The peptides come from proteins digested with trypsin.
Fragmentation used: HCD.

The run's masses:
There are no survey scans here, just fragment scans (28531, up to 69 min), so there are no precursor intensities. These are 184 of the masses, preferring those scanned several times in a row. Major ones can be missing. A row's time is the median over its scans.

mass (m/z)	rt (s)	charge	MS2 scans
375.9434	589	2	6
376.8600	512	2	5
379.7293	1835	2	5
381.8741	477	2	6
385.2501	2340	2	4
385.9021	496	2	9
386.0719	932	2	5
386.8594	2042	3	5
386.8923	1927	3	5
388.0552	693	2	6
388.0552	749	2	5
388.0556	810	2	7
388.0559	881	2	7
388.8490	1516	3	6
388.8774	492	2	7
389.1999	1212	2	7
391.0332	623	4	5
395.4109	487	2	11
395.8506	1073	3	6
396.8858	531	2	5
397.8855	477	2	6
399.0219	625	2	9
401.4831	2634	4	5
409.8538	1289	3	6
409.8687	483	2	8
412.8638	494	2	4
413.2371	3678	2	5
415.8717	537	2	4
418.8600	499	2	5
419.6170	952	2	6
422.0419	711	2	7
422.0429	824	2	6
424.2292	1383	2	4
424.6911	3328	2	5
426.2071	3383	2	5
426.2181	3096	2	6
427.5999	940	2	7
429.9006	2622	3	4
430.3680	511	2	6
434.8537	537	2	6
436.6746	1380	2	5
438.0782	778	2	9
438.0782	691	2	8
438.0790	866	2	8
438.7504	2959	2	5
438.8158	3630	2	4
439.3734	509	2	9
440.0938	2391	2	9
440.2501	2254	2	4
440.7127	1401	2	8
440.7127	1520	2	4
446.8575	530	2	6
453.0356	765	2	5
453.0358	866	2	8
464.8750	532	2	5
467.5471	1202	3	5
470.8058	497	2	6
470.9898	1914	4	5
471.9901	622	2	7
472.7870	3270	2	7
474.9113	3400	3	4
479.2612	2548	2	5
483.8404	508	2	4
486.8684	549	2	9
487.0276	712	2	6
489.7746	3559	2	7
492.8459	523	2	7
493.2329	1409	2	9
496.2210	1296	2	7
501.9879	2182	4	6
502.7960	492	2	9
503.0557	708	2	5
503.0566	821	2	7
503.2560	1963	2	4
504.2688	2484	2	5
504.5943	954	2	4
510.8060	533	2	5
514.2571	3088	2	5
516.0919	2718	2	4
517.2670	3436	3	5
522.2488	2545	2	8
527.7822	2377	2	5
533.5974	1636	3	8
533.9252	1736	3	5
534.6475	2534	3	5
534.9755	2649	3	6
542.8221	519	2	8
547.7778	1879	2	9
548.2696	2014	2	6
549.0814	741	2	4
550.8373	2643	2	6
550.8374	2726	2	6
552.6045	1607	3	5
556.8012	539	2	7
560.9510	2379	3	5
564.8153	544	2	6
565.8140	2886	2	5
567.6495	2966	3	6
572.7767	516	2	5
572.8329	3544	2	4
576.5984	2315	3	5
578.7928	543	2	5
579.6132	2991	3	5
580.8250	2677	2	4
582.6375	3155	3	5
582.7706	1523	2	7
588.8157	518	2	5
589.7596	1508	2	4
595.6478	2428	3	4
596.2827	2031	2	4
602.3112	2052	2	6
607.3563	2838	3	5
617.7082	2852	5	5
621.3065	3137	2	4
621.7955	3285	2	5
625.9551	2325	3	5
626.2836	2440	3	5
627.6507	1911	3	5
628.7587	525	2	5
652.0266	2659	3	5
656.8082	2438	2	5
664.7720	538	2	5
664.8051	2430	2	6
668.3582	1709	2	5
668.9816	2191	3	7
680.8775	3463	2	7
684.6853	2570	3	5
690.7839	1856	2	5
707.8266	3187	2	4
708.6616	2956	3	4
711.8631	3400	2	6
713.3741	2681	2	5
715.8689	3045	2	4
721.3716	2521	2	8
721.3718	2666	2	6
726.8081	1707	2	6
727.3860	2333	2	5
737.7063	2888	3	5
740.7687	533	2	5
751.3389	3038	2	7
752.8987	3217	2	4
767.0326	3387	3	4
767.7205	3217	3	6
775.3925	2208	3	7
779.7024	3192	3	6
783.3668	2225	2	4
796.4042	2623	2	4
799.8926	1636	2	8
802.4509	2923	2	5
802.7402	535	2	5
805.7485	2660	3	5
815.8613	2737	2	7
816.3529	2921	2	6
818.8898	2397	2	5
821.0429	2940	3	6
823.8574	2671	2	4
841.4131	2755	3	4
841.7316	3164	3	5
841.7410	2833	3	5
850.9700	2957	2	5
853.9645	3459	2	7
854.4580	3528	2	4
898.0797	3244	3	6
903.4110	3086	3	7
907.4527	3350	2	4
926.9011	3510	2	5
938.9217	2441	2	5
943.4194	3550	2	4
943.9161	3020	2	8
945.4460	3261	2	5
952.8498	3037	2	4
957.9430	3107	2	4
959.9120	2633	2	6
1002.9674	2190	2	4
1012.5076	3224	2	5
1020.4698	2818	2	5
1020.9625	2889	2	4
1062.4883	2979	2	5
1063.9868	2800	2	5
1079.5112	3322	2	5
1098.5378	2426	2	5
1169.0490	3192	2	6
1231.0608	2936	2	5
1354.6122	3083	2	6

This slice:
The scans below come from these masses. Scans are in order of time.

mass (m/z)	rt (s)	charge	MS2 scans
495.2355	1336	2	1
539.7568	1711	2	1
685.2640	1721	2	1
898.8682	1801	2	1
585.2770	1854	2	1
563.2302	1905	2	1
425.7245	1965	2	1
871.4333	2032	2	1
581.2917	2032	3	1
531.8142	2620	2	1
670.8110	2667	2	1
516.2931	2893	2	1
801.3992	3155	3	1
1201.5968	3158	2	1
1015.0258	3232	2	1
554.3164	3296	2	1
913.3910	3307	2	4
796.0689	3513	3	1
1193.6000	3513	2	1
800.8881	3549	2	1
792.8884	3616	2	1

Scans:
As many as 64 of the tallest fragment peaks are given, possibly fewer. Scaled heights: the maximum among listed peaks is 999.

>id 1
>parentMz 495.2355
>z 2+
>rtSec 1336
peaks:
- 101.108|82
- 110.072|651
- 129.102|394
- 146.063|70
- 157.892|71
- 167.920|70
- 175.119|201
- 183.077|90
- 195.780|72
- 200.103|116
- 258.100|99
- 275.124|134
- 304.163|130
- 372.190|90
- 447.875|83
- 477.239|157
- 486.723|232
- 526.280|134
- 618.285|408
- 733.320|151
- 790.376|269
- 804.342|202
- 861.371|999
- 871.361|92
First choice: KGADGQEER (99%)
Annotated peaks: 175.119: y1 | 304.163: y2 | 618.285: y5 | 733.320: y6 | 804.342: y7 | 861.371: y8 | 372.190: b4 | 101.108: a1 | 486.723: parent-NH3++

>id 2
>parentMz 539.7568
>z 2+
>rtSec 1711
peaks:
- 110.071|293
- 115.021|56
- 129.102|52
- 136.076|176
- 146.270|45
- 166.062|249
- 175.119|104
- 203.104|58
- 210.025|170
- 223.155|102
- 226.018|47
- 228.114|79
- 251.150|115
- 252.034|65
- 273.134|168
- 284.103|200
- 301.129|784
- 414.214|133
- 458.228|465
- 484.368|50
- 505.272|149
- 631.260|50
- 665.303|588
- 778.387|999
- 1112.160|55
First choice: YHLC[Carbamidomethyl]SAATR (99%)
Annotated peaks: 175.119: y1 | 505.272: y5 | 665.303: y6 | 778.387: y7 | 458.228: y8++ | 301.129: b2 | 414.214: b3 | 273.134: a2 | 223.155: internal HL-CO | 251.150: internal HL | 110.071: imm(H) | 136.076: imm(Y)

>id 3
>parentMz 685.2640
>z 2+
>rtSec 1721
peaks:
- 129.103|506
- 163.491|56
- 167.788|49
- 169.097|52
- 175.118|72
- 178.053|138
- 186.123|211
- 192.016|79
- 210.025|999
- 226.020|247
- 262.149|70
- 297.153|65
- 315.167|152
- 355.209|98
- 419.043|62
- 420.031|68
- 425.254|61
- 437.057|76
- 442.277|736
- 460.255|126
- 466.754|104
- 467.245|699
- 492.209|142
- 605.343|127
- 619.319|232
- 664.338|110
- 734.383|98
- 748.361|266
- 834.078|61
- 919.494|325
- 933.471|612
First choice: no peptide assigned

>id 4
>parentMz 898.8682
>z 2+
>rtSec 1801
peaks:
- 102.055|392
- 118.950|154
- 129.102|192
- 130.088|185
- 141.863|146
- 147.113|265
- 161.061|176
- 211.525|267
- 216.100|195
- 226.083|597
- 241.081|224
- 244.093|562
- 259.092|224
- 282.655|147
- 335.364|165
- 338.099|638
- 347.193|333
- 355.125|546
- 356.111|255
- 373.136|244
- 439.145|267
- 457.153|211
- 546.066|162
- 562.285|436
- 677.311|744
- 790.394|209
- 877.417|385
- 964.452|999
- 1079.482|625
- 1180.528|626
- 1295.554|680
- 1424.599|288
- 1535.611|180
First choice: ENEEDTDSSIDNTAEK (99%)
Annotated peaks: 147.113: y1 | 347.193: y3 | 562.285: y5 | 677.311: y6 | 790.394: y7 | 877.417: y8 | 964.452: y9 | 1079.482: y10 | 1180.528: y11 | 1295.554: y12 | 1424.599: y13 | 244.093: b2 | 373.136: b3 | 129.102: y1-H2O | 130.088: y1-NH3 | 1535.611: y14-H2O | 226.083: b2-H2O | 355.125: b3-H2O | 356.111: b3-NH3 | 102.055: a1 | 216.100: a2 | 241.081: internal EE-H2O | 259.092: internal EE

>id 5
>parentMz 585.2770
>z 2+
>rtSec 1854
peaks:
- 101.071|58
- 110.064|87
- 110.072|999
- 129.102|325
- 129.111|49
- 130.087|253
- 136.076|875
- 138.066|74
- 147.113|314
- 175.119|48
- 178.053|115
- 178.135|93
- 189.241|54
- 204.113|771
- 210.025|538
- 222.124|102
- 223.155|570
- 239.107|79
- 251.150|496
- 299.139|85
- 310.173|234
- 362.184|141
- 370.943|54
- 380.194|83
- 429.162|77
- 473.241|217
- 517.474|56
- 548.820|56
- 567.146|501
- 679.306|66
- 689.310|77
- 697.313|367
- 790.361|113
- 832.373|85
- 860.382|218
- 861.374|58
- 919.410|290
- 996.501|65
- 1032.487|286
First choice: HLETTDYYK (99%)
Annotated peaks: 147.113: y1 | 310.173: y2 | 473.241: y3 | 689.310: y5 | 790.361: y6 | 919.410: y7 | 1032.487: y8 | 251.150: b2 | 380.194: b3 | 697.313: b6 | 860.382: b7 | 129.102: y1-H2O | 130.087: y1-NH3 | 362.184: b3-H2O | 679.306: b6-H2O | 223.155: a2 | 110.072: imm(H) | 136.076: imm(Y)

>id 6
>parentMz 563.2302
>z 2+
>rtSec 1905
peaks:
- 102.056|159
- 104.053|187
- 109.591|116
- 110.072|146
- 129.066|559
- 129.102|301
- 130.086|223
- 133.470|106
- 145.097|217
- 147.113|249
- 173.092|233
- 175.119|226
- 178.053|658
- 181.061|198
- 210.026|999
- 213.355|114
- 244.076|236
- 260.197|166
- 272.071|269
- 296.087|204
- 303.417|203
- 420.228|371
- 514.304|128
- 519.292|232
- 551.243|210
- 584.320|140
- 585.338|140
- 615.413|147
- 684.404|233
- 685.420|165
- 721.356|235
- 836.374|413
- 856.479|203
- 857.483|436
First choice: EC[Carbamidomethyl]DSDVC[Carbamidomethyl]LK (98%)
Annotated peaks: 147.113: y1 | 260.197: y2 | 420.228: y3 | 519.292: y4 | 721.356: y6 | 836.374: y7 | 129.102: y1-H2O | 130.086: y1-NH3 | 272.071: b2-H2O | 102.056: a1

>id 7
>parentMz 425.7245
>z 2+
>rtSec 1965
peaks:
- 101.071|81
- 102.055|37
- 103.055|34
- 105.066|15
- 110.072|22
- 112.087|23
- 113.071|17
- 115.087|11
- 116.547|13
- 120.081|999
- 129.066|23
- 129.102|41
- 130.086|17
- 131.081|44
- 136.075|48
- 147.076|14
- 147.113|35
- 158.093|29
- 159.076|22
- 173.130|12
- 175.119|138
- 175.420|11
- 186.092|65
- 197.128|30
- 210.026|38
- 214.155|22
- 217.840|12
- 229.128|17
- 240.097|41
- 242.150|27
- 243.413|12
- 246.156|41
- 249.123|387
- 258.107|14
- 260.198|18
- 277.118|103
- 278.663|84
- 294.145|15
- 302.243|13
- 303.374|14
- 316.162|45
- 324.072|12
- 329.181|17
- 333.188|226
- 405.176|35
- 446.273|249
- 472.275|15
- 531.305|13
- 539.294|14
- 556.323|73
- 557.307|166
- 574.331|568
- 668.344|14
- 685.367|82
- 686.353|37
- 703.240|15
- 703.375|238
First choice: FEQLSAR (99%)
Annotated peaks: 175.119: y1 | 246.156: y2 | 333.188: y3 | 446.273: y4 | 574.331: y5 | 703.375: y6 | 277.118: b2 | 405.176: b3 | 158.093: y1-NH3 | 229.128: y2-NH3 | 316.162: y3-NH3 | 556.323: y5-H2O | 557.307: y5-NH3 | 278.663: y5-H2O++ | 685.367: y6-H2O | 686.353: y6-NH3 | 249.123: a2 | 131.081: internal SA-CO | 159.076: internal SA | 214.155: internal QL-CO | 240.097: internal EQ-H2O | 242.150: internal QL | 258.107: internal EQ | 329.181: internal QLS | 101.071: imm(Q) | 102.055: imm(E) | 112.087: imm(R-NH3) | 120.081: imm(F)

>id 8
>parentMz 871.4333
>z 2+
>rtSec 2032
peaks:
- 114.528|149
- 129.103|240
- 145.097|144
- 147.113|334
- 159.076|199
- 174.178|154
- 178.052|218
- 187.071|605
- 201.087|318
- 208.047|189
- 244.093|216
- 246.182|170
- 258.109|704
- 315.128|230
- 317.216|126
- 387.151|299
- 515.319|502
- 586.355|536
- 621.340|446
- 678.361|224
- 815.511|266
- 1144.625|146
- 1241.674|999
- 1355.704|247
First choice: DAAENPDDVTKAPTAVK (99%)
Annotated peaks: 147.113: y1 | 246.182: y2 | 317.216: y3 | 515.319: y5 | 586.355: y6 | 1144.625: y11 | 1241.674: y12 | 621.340: y12++ | 1355.704: y13 | 678.361: y13++ | 187.071: b2 | 258.109: b3 | 387.151: b4 | 129.103: y1-H2O | 159.076: a2 | 201.087: internal AE | 244.093: internal EN | 315.128: internal AEN

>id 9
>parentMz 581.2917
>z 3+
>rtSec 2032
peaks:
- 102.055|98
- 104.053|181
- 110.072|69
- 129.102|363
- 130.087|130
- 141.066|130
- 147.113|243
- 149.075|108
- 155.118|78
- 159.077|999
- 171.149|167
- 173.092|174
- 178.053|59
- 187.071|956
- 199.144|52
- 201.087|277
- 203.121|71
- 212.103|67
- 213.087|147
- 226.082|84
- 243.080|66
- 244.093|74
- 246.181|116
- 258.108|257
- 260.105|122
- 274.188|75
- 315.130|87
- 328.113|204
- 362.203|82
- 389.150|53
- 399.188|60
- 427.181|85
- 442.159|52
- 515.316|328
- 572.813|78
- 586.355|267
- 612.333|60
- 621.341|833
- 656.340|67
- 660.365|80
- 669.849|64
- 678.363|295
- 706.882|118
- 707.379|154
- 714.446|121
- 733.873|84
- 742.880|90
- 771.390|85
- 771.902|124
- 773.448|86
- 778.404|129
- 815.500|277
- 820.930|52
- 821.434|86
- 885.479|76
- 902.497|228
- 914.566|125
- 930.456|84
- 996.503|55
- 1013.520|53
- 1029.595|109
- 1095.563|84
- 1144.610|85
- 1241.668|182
The same neutral mass as scan 8, in a different charge state and at about the same time. Recurring here: that scan's y1, y2, y5, y6, y11, y12, y12++ and y13++.
First choice: DAAENPDDVTKAPTAVK (99%)
Annotated peaks: 147.113: y1 | 246.181: y2 | 515.316: y5 | 586.355: y6 | 714.446: y7 | 815.500: y8 | 914.566: y9 | 1029.595: y10 | 1144.610: y11 | 572.813: y11++ | 1241.668: y12 | 621.341: y12++ | 678.363: y13++ | 742.880: y14++ | 778.404: y15++ | 187.071: b2 | 258.108: b3 | 129.102: y1-H2O | 130.087: y1-NH3 | 612.333: y12-H2O++ | 669.849: y13-NH3++ | 733.873: y14-H2O++ | 159.077: a2 | 173.092: internal TA | 201.087: internal AE | 212.103: internal NP | 213.087: internal PD | 226.082: internal EN-H2O | 244.093: internal EN | 315.130: internal AEN | 328.113: internal PDD | 427.181: internal PDDV | 442.159: internal NPDD | 102.055: imm(E)

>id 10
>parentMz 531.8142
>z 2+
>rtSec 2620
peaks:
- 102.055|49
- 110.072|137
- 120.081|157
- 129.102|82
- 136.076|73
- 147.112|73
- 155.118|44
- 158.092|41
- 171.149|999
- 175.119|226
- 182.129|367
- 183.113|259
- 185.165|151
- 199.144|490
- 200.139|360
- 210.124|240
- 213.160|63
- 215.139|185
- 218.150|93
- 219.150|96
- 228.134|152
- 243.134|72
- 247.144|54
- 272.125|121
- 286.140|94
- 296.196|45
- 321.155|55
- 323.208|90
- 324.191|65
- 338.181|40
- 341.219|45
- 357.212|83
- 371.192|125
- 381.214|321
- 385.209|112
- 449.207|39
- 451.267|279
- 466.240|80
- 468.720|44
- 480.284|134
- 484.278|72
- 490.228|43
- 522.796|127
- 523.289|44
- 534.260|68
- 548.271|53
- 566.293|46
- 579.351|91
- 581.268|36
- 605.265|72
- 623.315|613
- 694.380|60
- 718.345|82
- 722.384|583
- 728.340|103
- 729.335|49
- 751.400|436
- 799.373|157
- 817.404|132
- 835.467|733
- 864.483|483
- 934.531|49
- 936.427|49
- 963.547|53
First choice: VVIGDVVYAK (99%)
Annotated peaks: 147.112: y1 | 218.150: y2 | 381.214: y3 | 480.284: y4 | 579.351: y5 | 694.380: y6 | 751.400: y7 | 864.483: y8 | 963.547: y9 | 199.144: b2 | 484.278: b5 | 129.102: y1-H2O | 200.139: y2-H2O | 171.149: a2 | 272.125: internal GDV | 286.140: internal IGD | 371.192: internal GDVV | 385.209: internal VIGD | 136.076: imm(Y)

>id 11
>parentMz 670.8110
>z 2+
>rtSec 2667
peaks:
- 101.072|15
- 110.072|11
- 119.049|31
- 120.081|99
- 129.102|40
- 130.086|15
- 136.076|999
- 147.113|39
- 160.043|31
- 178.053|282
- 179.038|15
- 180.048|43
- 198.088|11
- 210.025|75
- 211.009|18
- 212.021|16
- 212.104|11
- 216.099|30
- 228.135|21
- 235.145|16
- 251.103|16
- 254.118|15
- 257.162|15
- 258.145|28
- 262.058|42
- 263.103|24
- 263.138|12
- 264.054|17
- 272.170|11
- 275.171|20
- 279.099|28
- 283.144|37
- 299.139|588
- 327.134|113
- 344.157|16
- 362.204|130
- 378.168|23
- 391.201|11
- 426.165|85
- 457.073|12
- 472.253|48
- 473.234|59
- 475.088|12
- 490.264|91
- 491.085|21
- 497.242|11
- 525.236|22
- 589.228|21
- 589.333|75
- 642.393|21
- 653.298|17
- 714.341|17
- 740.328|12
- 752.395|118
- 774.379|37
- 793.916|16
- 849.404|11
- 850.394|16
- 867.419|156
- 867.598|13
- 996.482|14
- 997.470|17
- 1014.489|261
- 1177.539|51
First choice: YYFDYVQSQK (99%)
Annotated peaks: 147.113: y1 | 275.171: y2 | 362.204: y3 | 490.264: y4 | 589.333: y5 | 752.395: y6 | 867.419: y7 | 1014.489: y8 | 1177.539: y9 | 327.134: b2 | 589.228: b4 | 129.102: y1-H2O | 130.086: y1-NH3 | 257.162: y2-H2O | 258.145: y2-NH3 | 472.253: y4-H2O | 473.234: y4-NH3 | 849.404: y7-H2O | 850.394: y7-NH3 | 996.482: y8-H2O | 997.470: y8-NH3 | 299.139: a2 | 198.088: internal QS-H2O | 216.099: internal QS | 228.135: internal VQ | 235.145: internal YV-CO | 251.103: internal DY-CO | 263.103: internal FD | 263.138: internal YV | 279.099: internal DY | 344.157: internal QSQ | 378.168: internal DYV | 391.201: internal YVQ | 426.165: internal YFD | 525.236: internal FDYV | 101.072: imm(Q) | 120.081: imm(F) | 136.076: imm(Y)

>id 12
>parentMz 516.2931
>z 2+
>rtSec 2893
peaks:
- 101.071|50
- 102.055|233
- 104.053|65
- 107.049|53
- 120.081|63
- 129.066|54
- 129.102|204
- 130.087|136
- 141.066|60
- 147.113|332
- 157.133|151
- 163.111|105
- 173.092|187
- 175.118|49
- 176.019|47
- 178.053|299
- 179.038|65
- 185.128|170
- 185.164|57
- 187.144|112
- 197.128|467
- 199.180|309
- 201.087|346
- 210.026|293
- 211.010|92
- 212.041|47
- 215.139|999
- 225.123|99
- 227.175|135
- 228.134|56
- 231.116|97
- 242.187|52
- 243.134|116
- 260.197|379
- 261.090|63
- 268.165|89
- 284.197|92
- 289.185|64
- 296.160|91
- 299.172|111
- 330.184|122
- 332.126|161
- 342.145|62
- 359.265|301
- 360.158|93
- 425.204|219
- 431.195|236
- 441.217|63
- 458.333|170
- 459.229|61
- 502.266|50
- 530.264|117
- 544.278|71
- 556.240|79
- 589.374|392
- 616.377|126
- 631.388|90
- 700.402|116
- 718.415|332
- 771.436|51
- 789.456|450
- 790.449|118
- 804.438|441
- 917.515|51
First choice: ELAEMVVLK (99%)
Annotated peaks: 147.113: y1 | 260.197: y2 | 359.265: y3 | 458.333: y4 | 589.374: y5 | 718.415: y6 | 789.456: y7 | 243.134: b2 | 129.102: y1-H2O | 130.087: y1-NH3 | 242.187: y2-H2O | 700.402: y6-H2O | 771.436: y7-H2O | 225.123: b2-H2O | 296.160: b3-H2O | 425.204: b4-H2O | 556.240: b5-H2O | 102.055: a1 | 215.139: a2 | 157.133: internal LA-CO | 173.092: internal AE-CO | 185.128: internal LA | 201.087: internal AE | 231.116: internal MV | 261.090: internal EM | 330.184: internal MVV | 332.126: internal AEM | 342.145: internal EMV-H2O | 360.158: internal EMV | 431.195: internal AEMV | 459.229: internal EMVV | 104.053: imm(M)

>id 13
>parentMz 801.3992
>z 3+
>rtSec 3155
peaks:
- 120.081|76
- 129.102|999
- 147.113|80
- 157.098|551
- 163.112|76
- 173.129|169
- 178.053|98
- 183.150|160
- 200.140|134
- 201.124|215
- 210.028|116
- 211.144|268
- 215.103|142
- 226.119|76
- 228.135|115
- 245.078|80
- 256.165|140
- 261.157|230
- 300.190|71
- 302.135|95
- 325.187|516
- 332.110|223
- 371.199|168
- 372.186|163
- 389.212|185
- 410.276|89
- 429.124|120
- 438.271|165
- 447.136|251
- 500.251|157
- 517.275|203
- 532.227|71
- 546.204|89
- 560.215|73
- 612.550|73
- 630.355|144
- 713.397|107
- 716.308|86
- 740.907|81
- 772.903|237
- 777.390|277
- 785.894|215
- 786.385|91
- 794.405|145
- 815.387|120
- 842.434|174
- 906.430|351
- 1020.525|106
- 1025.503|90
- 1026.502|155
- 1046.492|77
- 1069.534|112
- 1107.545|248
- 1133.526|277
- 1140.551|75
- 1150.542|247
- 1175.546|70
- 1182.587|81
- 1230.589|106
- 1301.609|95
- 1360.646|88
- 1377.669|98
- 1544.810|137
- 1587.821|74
First choice: GVVDSEDLPLNISR[Deamidated]EM[Oxidation]LQQNK (90%)
Annotated peaks: 147.113: y1 | 261.157: y2 | 389.212: y3 | 517.275: y4 | 630.355: y5 | 777.390: y6 | 906.430: y7 | 1150.542: y9 | 1377.669: y11 | 1587.821: y13 | 794.405: y13++ | 157.098: b2 | 256.165: b3 | 371.199: b4 | 815.387: b8 | 1025.503: b10 | 372.186: y3-NH3 | 500.251: y4-NH3 | 713.397: y6-CH4SO | 1046.492: y8-NH3 | 1133.526: y9-NH3 | 1360.646: y11-NH3 | 785.894: y13-NH3++ | 842.434: y14-NH3++ | 129.102: a2 | 173.129: internal IS-CO | 183.150: internal LP-CO | 200.140: internal LN-CO | 201.124: internal IS | 211.144: internal LP | 215.103: internal VD | 228.135: internal LN | 245.078: internal ED | 302.135: internal VDS | 325.187: internal PLN | 332.110: internal DSE | 438.271: internal LPLN | 447.136: internal DSED

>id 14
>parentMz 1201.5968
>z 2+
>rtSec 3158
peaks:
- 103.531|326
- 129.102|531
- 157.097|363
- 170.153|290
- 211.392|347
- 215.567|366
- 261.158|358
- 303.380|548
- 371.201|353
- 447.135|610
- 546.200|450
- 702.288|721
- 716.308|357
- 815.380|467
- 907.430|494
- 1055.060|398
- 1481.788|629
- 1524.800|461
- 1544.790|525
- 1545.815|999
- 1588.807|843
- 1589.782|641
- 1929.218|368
First choice: GVVDSEDLPLN[Deamidated]ISREM[Oxidation]LQQNK (20%) or GVVDSEDLPLNISREM[Oxidation]LQQ[Deamidated]NK (20%) or GVVDSEDLPLNISREM[Oxidation]LQ[Deamidated]QNK (15%)
Annotated peaks, assuming the first: 261.158: y2 | 157.097: b2 | 702.288: b7 | 815.380: b8 | 371.201: y3-H2O | 129.102: a2 | 447.135: internal DSED

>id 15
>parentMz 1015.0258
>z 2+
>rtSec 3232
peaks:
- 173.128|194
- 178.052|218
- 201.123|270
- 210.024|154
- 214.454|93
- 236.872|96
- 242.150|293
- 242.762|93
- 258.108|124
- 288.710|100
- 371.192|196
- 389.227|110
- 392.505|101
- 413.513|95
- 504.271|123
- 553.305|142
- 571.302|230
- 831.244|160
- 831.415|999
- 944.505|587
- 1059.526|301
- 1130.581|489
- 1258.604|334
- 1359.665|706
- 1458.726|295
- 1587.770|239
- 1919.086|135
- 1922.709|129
First choice: TVLQEVTQADIPTELSER (99%)
Annotated peaks: 504.271: y4 | 831.415: y7 | 944.505: y8 | 1059.526: y9 | 1130.581: y10 | 1258.604: y11 | 1359.665: y12 | 1458.726: y13 | 1587.770: y14 | 201.123: b2 | 571.302: b5 | 553.305: b5-H2O | 173.128: a2 | 242.150: internal LQ | 258.108: internal QE | 371.192: internal LQE

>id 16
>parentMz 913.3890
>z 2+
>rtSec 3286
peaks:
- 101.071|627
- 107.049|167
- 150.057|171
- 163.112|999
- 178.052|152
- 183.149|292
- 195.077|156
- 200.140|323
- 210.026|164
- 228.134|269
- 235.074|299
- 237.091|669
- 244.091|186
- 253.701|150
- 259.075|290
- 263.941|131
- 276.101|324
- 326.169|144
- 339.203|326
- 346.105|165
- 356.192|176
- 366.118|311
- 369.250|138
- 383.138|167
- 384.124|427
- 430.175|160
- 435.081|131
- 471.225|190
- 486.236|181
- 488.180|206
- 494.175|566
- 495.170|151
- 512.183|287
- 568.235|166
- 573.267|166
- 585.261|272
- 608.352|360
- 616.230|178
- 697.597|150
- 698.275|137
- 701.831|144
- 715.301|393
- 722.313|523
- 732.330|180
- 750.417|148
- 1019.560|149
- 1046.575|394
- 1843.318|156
First choice: NLQDNFQEDPIQM[Oxidation]SM (99%)
Annotated peaks: 150.057: y1 | 237.091: y2 | 384.124: y3 | 512.183: y4 | 722.313: y6 | 228.134: b2 | 356.192: b3 | 471.225: b4 | 585.261: b5 | 732.330: b6 | 366.118: y3-H2O | 494.175: y4-H2O | 568.235: b5-NH3 | 715.301: b6-NH3 | 200.140: a2 | 326.169: internal DPI | 339.203: internal PIQ | 486.236: internal PIQM[Oxidation] | 573.267: internal PIQM[Oxidation]S | 101.071: imm(Q)

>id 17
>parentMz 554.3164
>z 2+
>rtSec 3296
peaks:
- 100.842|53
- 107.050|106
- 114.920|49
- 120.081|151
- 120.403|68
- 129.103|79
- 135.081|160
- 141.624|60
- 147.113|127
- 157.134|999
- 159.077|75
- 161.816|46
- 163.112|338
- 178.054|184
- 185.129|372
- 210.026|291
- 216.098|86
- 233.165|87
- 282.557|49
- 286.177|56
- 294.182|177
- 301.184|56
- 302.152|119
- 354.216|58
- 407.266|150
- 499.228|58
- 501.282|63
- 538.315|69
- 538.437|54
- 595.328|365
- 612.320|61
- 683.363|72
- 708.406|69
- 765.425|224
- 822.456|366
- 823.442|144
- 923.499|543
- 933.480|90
First choice: ALTGGIGMLFK (99%)
Annotated peaks: 147.113: y1 | 294.182: y2 | 407.266: y3 | 595.328: y5 | 708.406: y6 | 765.425: y7 | 822.456: y8 | 923.499: y9 | 185.129: b2 | 286.177: b3 | 129.103: y1-H2O | 157.134: a2 | 159.077: internal TG | 216.098: internal TGG | 302.152: internal IGM | 120.081: imm(F)

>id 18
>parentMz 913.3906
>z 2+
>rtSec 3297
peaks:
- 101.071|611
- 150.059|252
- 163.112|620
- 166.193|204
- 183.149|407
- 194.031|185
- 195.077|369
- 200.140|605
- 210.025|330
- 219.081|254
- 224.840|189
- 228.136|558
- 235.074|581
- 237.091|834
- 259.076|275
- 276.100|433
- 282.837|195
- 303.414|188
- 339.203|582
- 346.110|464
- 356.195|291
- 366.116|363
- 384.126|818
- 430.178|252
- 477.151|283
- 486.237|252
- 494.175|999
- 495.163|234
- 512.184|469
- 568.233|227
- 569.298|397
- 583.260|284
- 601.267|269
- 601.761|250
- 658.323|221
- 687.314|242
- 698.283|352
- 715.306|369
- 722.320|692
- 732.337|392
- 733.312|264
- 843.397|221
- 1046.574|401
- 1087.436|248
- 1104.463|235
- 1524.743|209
The same precursor as scan 16 and at about the same time. Recurring here: that scan's b2, b3, b6, y1, y2, y3, y4 and y6.
First choice: NLQDNFQEDPIQM[Oxidation]SM (99%)
Annotated peaks: 150.059: y1 | 237.091: y2 | 384.126: y3 | 512.184: y4 | 722.320: y6 | 228.136: b2 | 356.195: b3 | 732.337: b6 | 1104.463: b9 | 219.081: y2-H2O | 366.116: y3-H2O | 494.175: y4-H2O | 495.163: y4-NH3 | 658.323: y6-CH4SO | 568.233: b5-NH3 | 715.306: b6-NH3 | 1087.436: b9-NH3 | 200.140: a2 | 235.074: internal M[Oxidation]S | 276.100: internal QM[Oxidation] | 339.203: internal PIQ | 486.237: internal PIQM[Oxidation] | 101.071: imm(Q)

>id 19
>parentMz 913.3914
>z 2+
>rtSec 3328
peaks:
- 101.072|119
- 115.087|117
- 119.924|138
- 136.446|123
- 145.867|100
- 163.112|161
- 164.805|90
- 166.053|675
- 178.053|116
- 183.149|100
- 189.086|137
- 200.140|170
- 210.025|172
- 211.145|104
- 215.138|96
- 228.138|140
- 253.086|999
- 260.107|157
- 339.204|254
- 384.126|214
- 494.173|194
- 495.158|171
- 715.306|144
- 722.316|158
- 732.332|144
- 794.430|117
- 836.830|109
The same precursor as scan 18. A modification may sit on another residue here, which would move the fragments between the two sites. Recurring here: that scan's b6, y3 and y6.
First choice: NLQDNFQEDPIQMSM[Oxidation] (90%)
Annotated peaks: 166.053: y1 | 253.086: y2 | 384.126: y3 | 722.316: y6 | 732.332: b6 | 189.086: y2-CH4SO | 494.173: y4-H2O | 495.158: y4-NH3 | 715.306: b6-NH3 | 200.140: a2 | 183.149: internal PI-CO | 211.145: internal PI | 260.107: internal QM | 339.204: internal PIQ | 101.072: imm(Q)

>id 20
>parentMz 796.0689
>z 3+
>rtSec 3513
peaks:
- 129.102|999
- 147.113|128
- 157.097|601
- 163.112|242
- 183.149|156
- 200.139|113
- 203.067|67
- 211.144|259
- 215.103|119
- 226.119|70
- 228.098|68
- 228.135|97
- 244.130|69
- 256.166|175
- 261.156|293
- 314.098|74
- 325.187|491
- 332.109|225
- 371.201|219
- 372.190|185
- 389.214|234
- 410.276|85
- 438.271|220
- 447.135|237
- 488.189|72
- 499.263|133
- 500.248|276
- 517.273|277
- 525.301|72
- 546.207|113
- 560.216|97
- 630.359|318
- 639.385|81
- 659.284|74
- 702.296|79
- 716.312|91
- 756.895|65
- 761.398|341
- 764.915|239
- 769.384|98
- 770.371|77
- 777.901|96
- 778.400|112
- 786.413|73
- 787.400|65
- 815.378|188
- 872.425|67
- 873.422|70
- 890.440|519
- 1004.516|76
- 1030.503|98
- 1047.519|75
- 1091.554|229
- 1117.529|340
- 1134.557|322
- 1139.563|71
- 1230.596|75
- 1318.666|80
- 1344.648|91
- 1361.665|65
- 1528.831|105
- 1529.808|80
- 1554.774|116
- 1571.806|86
Relative to scan 13, this peptide measures about 15.99 Da lighter. Recurring here: that scan's b2, b3, b8, y1, y2, y3, y4 and y5. Shifted by that mass, divided by the ion's charge: that scan's y6 to 761.398, y7 to 890.440, y9 to 1134.557, y13++ to 786.413.
First choice: GVVDSEDLPLNISR[Deamidated]EMLQQNK (90%)
Annotated peaks: 147.113: y1 | 261.156: y2 | 389.214: y3 | 517.273: y4 | 630.359: y5 | 761.398: y6 | 890.440: y7 | 1047.519: y8 | 1134.557: y9 | 786.413: y13++ | 157.097: b2 | 256.166: b3 | 702.296: b7 | 815.378: b8 | 1139.563: b11 | 244.130: y2-NH3 | 371.201: y3-H2O | 372.190: y3-NH3 | 499.263: y4-H2O | 500.248: y4-NH3 | 872.425: y7-H2O | 1030.503: y8-NH3 | 1117.529: y9-NH3 | 1344.648: y11-NH3 | 777.901: y13-NH3++ | 129.102: a2 | 183.149: internal LP-CO | 200.139: internal LN-CO | 203.067: internal DS | 211.144: internal LP | 215.103: internal VD | 228.135: internal LN | 314.098: internal DSE-H2O | 325.187: internal PLN | 332.109: internal DSE | 438.271: internal LPLN | 447.135: internal DSED | 525.301: internal PLNIS | 778.400: y13-NH3++ isotope | 873.422: y7-H2O isotope

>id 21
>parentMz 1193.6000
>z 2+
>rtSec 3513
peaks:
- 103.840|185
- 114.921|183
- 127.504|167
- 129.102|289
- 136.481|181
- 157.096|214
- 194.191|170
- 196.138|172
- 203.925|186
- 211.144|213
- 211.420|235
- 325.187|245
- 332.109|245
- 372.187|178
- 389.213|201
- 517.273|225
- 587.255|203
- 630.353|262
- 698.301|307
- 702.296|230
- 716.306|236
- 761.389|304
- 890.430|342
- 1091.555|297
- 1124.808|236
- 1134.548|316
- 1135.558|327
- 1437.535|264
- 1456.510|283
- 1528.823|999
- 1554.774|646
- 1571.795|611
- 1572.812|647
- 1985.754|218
The same neutral mass as scan 20, at another charge and at about the same time. A modification may sit on another residue here, which would move the fragments between the two sites. The peaks in common include scan 20's b2, b7, y3, y4, y5, y6 and y7.
First choice: GVVDSEDLPLN[Deamidated]ISREMLQQNK (85%)
Annotated peaks: 389.213: y3 | 517.273: y4 | 630.353: y5 | 761.389: y6 | 890.430: y7 | 1571.795: y13 | 157.096: b2 | 587.255: b6 | 702.296: b7 | 372.187: y3-NH3 | 1554.774: y13-NH3 | 129.102: a2 | 332.109: internal DSE | 1572.812: y13 isotope

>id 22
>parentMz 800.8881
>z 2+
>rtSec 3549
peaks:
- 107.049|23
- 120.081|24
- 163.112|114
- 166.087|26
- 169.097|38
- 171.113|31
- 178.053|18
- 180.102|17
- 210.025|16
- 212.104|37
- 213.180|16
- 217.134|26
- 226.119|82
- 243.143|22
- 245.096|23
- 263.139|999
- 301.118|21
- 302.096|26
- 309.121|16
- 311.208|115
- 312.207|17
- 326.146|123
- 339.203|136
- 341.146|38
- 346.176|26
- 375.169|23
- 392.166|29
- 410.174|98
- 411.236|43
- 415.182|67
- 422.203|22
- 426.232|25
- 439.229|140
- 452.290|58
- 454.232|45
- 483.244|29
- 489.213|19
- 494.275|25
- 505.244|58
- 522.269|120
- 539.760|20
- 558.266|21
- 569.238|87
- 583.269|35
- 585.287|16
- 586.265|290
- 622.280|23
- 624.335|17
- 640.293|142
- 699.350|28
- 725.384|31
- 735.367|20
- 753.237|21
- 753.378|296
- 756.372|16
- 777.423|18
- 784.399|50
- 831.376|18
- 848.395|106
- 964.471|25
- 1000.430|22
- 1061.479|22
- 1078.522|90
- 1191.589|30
First choice: IGEDPAGIPNNLM[Oxidation]PF (99%)
Annotated peaks: 166.087: y1 | 263.139: y2 | 410.174: y3 | 848.395: y7 | 171.113: b2 | 415.182: b4 | 583.269: b6 | 640.293: b7 | 753.378: b8 | 964.471: b10 | 1078.522: b11 | 1191.589: b12 | 346.176: y3-CH4SO | 392.166: y3-H2O | 505.244: y4-H2O | 784.399: y7-CH4SO | 831.376: y7-NH3 | 622.280: b7-H2O | 735.367: b8-H2O | 1061.479: b11-NH3 | 725.384: a8 | 169.097: internal PA | 212.104: internal PN | 226.119: internal PAG | 245.096: internal M[Oxidation]P | 302.096: internal GED | 326.146: internal PNN | 339.203: internal PAGI | 341.146: internal DPAG | 375.169: internal NLM[Oxidation] | 439.229: internal IPNN | 489.213: internal NNLM[Oxidation] | 586.265: internal PNNLM[Oxidation] | 120.081: imm(F)

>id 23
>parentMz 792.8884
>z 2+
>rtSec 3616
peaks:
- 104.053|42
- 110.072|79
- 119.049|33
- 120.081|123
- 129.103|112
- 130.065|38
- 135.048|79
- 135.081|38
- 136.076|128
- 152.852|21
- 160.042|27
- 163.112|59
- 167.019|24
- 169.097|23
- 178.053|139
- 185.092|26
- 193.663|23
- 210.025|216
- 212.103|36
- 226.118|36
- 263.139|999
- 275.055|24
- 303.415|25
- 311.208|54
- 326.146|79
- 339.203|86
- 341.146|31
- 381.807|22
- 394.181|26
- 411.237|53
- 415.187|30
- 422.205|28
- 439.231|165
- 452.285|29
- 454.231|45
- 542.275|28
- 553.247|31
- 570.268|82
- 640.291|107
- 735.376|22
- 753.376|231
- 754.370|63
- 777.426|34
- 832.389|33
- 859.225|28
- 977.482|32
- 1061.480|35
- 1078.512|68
Relative to scan 22, this peptide measures about 16.00 Da lighter. Recurring here: scan 22's b4, b7, b8, b11 and y2. Moved by the same mass: that scan's y3 to 394.181, y7 to 832.389.
First choice: IGEDPAGIPNNLMPF (85%)
Annotated peaks: 263.139: y2 | 394.181: y3 | 832.389: y7 | 415.187: b4 | 640.291: b7 | 753.376: b8 | 1078.512: b11 | 735.376: b8-H2O | 1061.480: b11-NH3 | 169.097: internal PA | 212.103: internal PN | 226.118: internal PAG | 326.146: internal PNN | 339.203: internal PAGI | 341.146: internal DPAG | 439.231: internal IPNN | 570.268: internal PNNLM | 104.053: imm(M) | 120.081: imm(F)

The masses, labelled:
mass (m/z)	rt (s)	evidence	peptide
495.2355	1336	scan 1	KGADGQEER
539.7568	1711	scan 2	YHLC[Carbamidomethyl]SAATR
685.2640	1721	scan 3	no label
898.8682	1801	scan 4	ENEEDTDSSIDNTAEK
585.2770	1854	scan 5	HLETTDYYK
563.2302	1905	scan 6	EC[Carbamidomethyl]DSDVC[Carbamidomethyl]LK
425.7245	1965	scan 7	FEQLSAR
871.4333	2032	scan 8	DAAENPDDVTKAPTAVK
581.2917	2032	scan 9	DAAENPDDVTKAPTAVK
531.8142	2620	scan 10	VVIGDVVYAK
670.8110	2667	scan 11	YYFDYVQSQK
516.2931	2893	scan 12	ELAEMVVLK
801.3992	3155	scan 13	GVVDSEDLPLNISR[Deamidated]EM[Oxidation]LQQNK
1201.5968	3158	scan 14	GVVDSEDLPLN[Deamidated]ISREM[Oxidation]LQQNK (only a guess)
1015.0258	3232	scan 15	TVLQEVTQADIPTELSER
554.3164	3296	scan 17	ALTGGIGMLFK
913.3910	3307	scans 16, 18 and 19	NLQDNFQEDPIQM[Oxidation]SM
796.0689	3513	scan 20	GVVDSEDLPLNISR[Deamidated]EMLQQNK
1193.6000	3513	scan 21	GVVDSEDLPLN[Deamidated]ISREMLQQNK
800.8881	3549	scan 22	IGEDPAGIPNNLM[Oxidation]PF
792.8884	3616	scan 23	IGEDPAGIPNNLMPF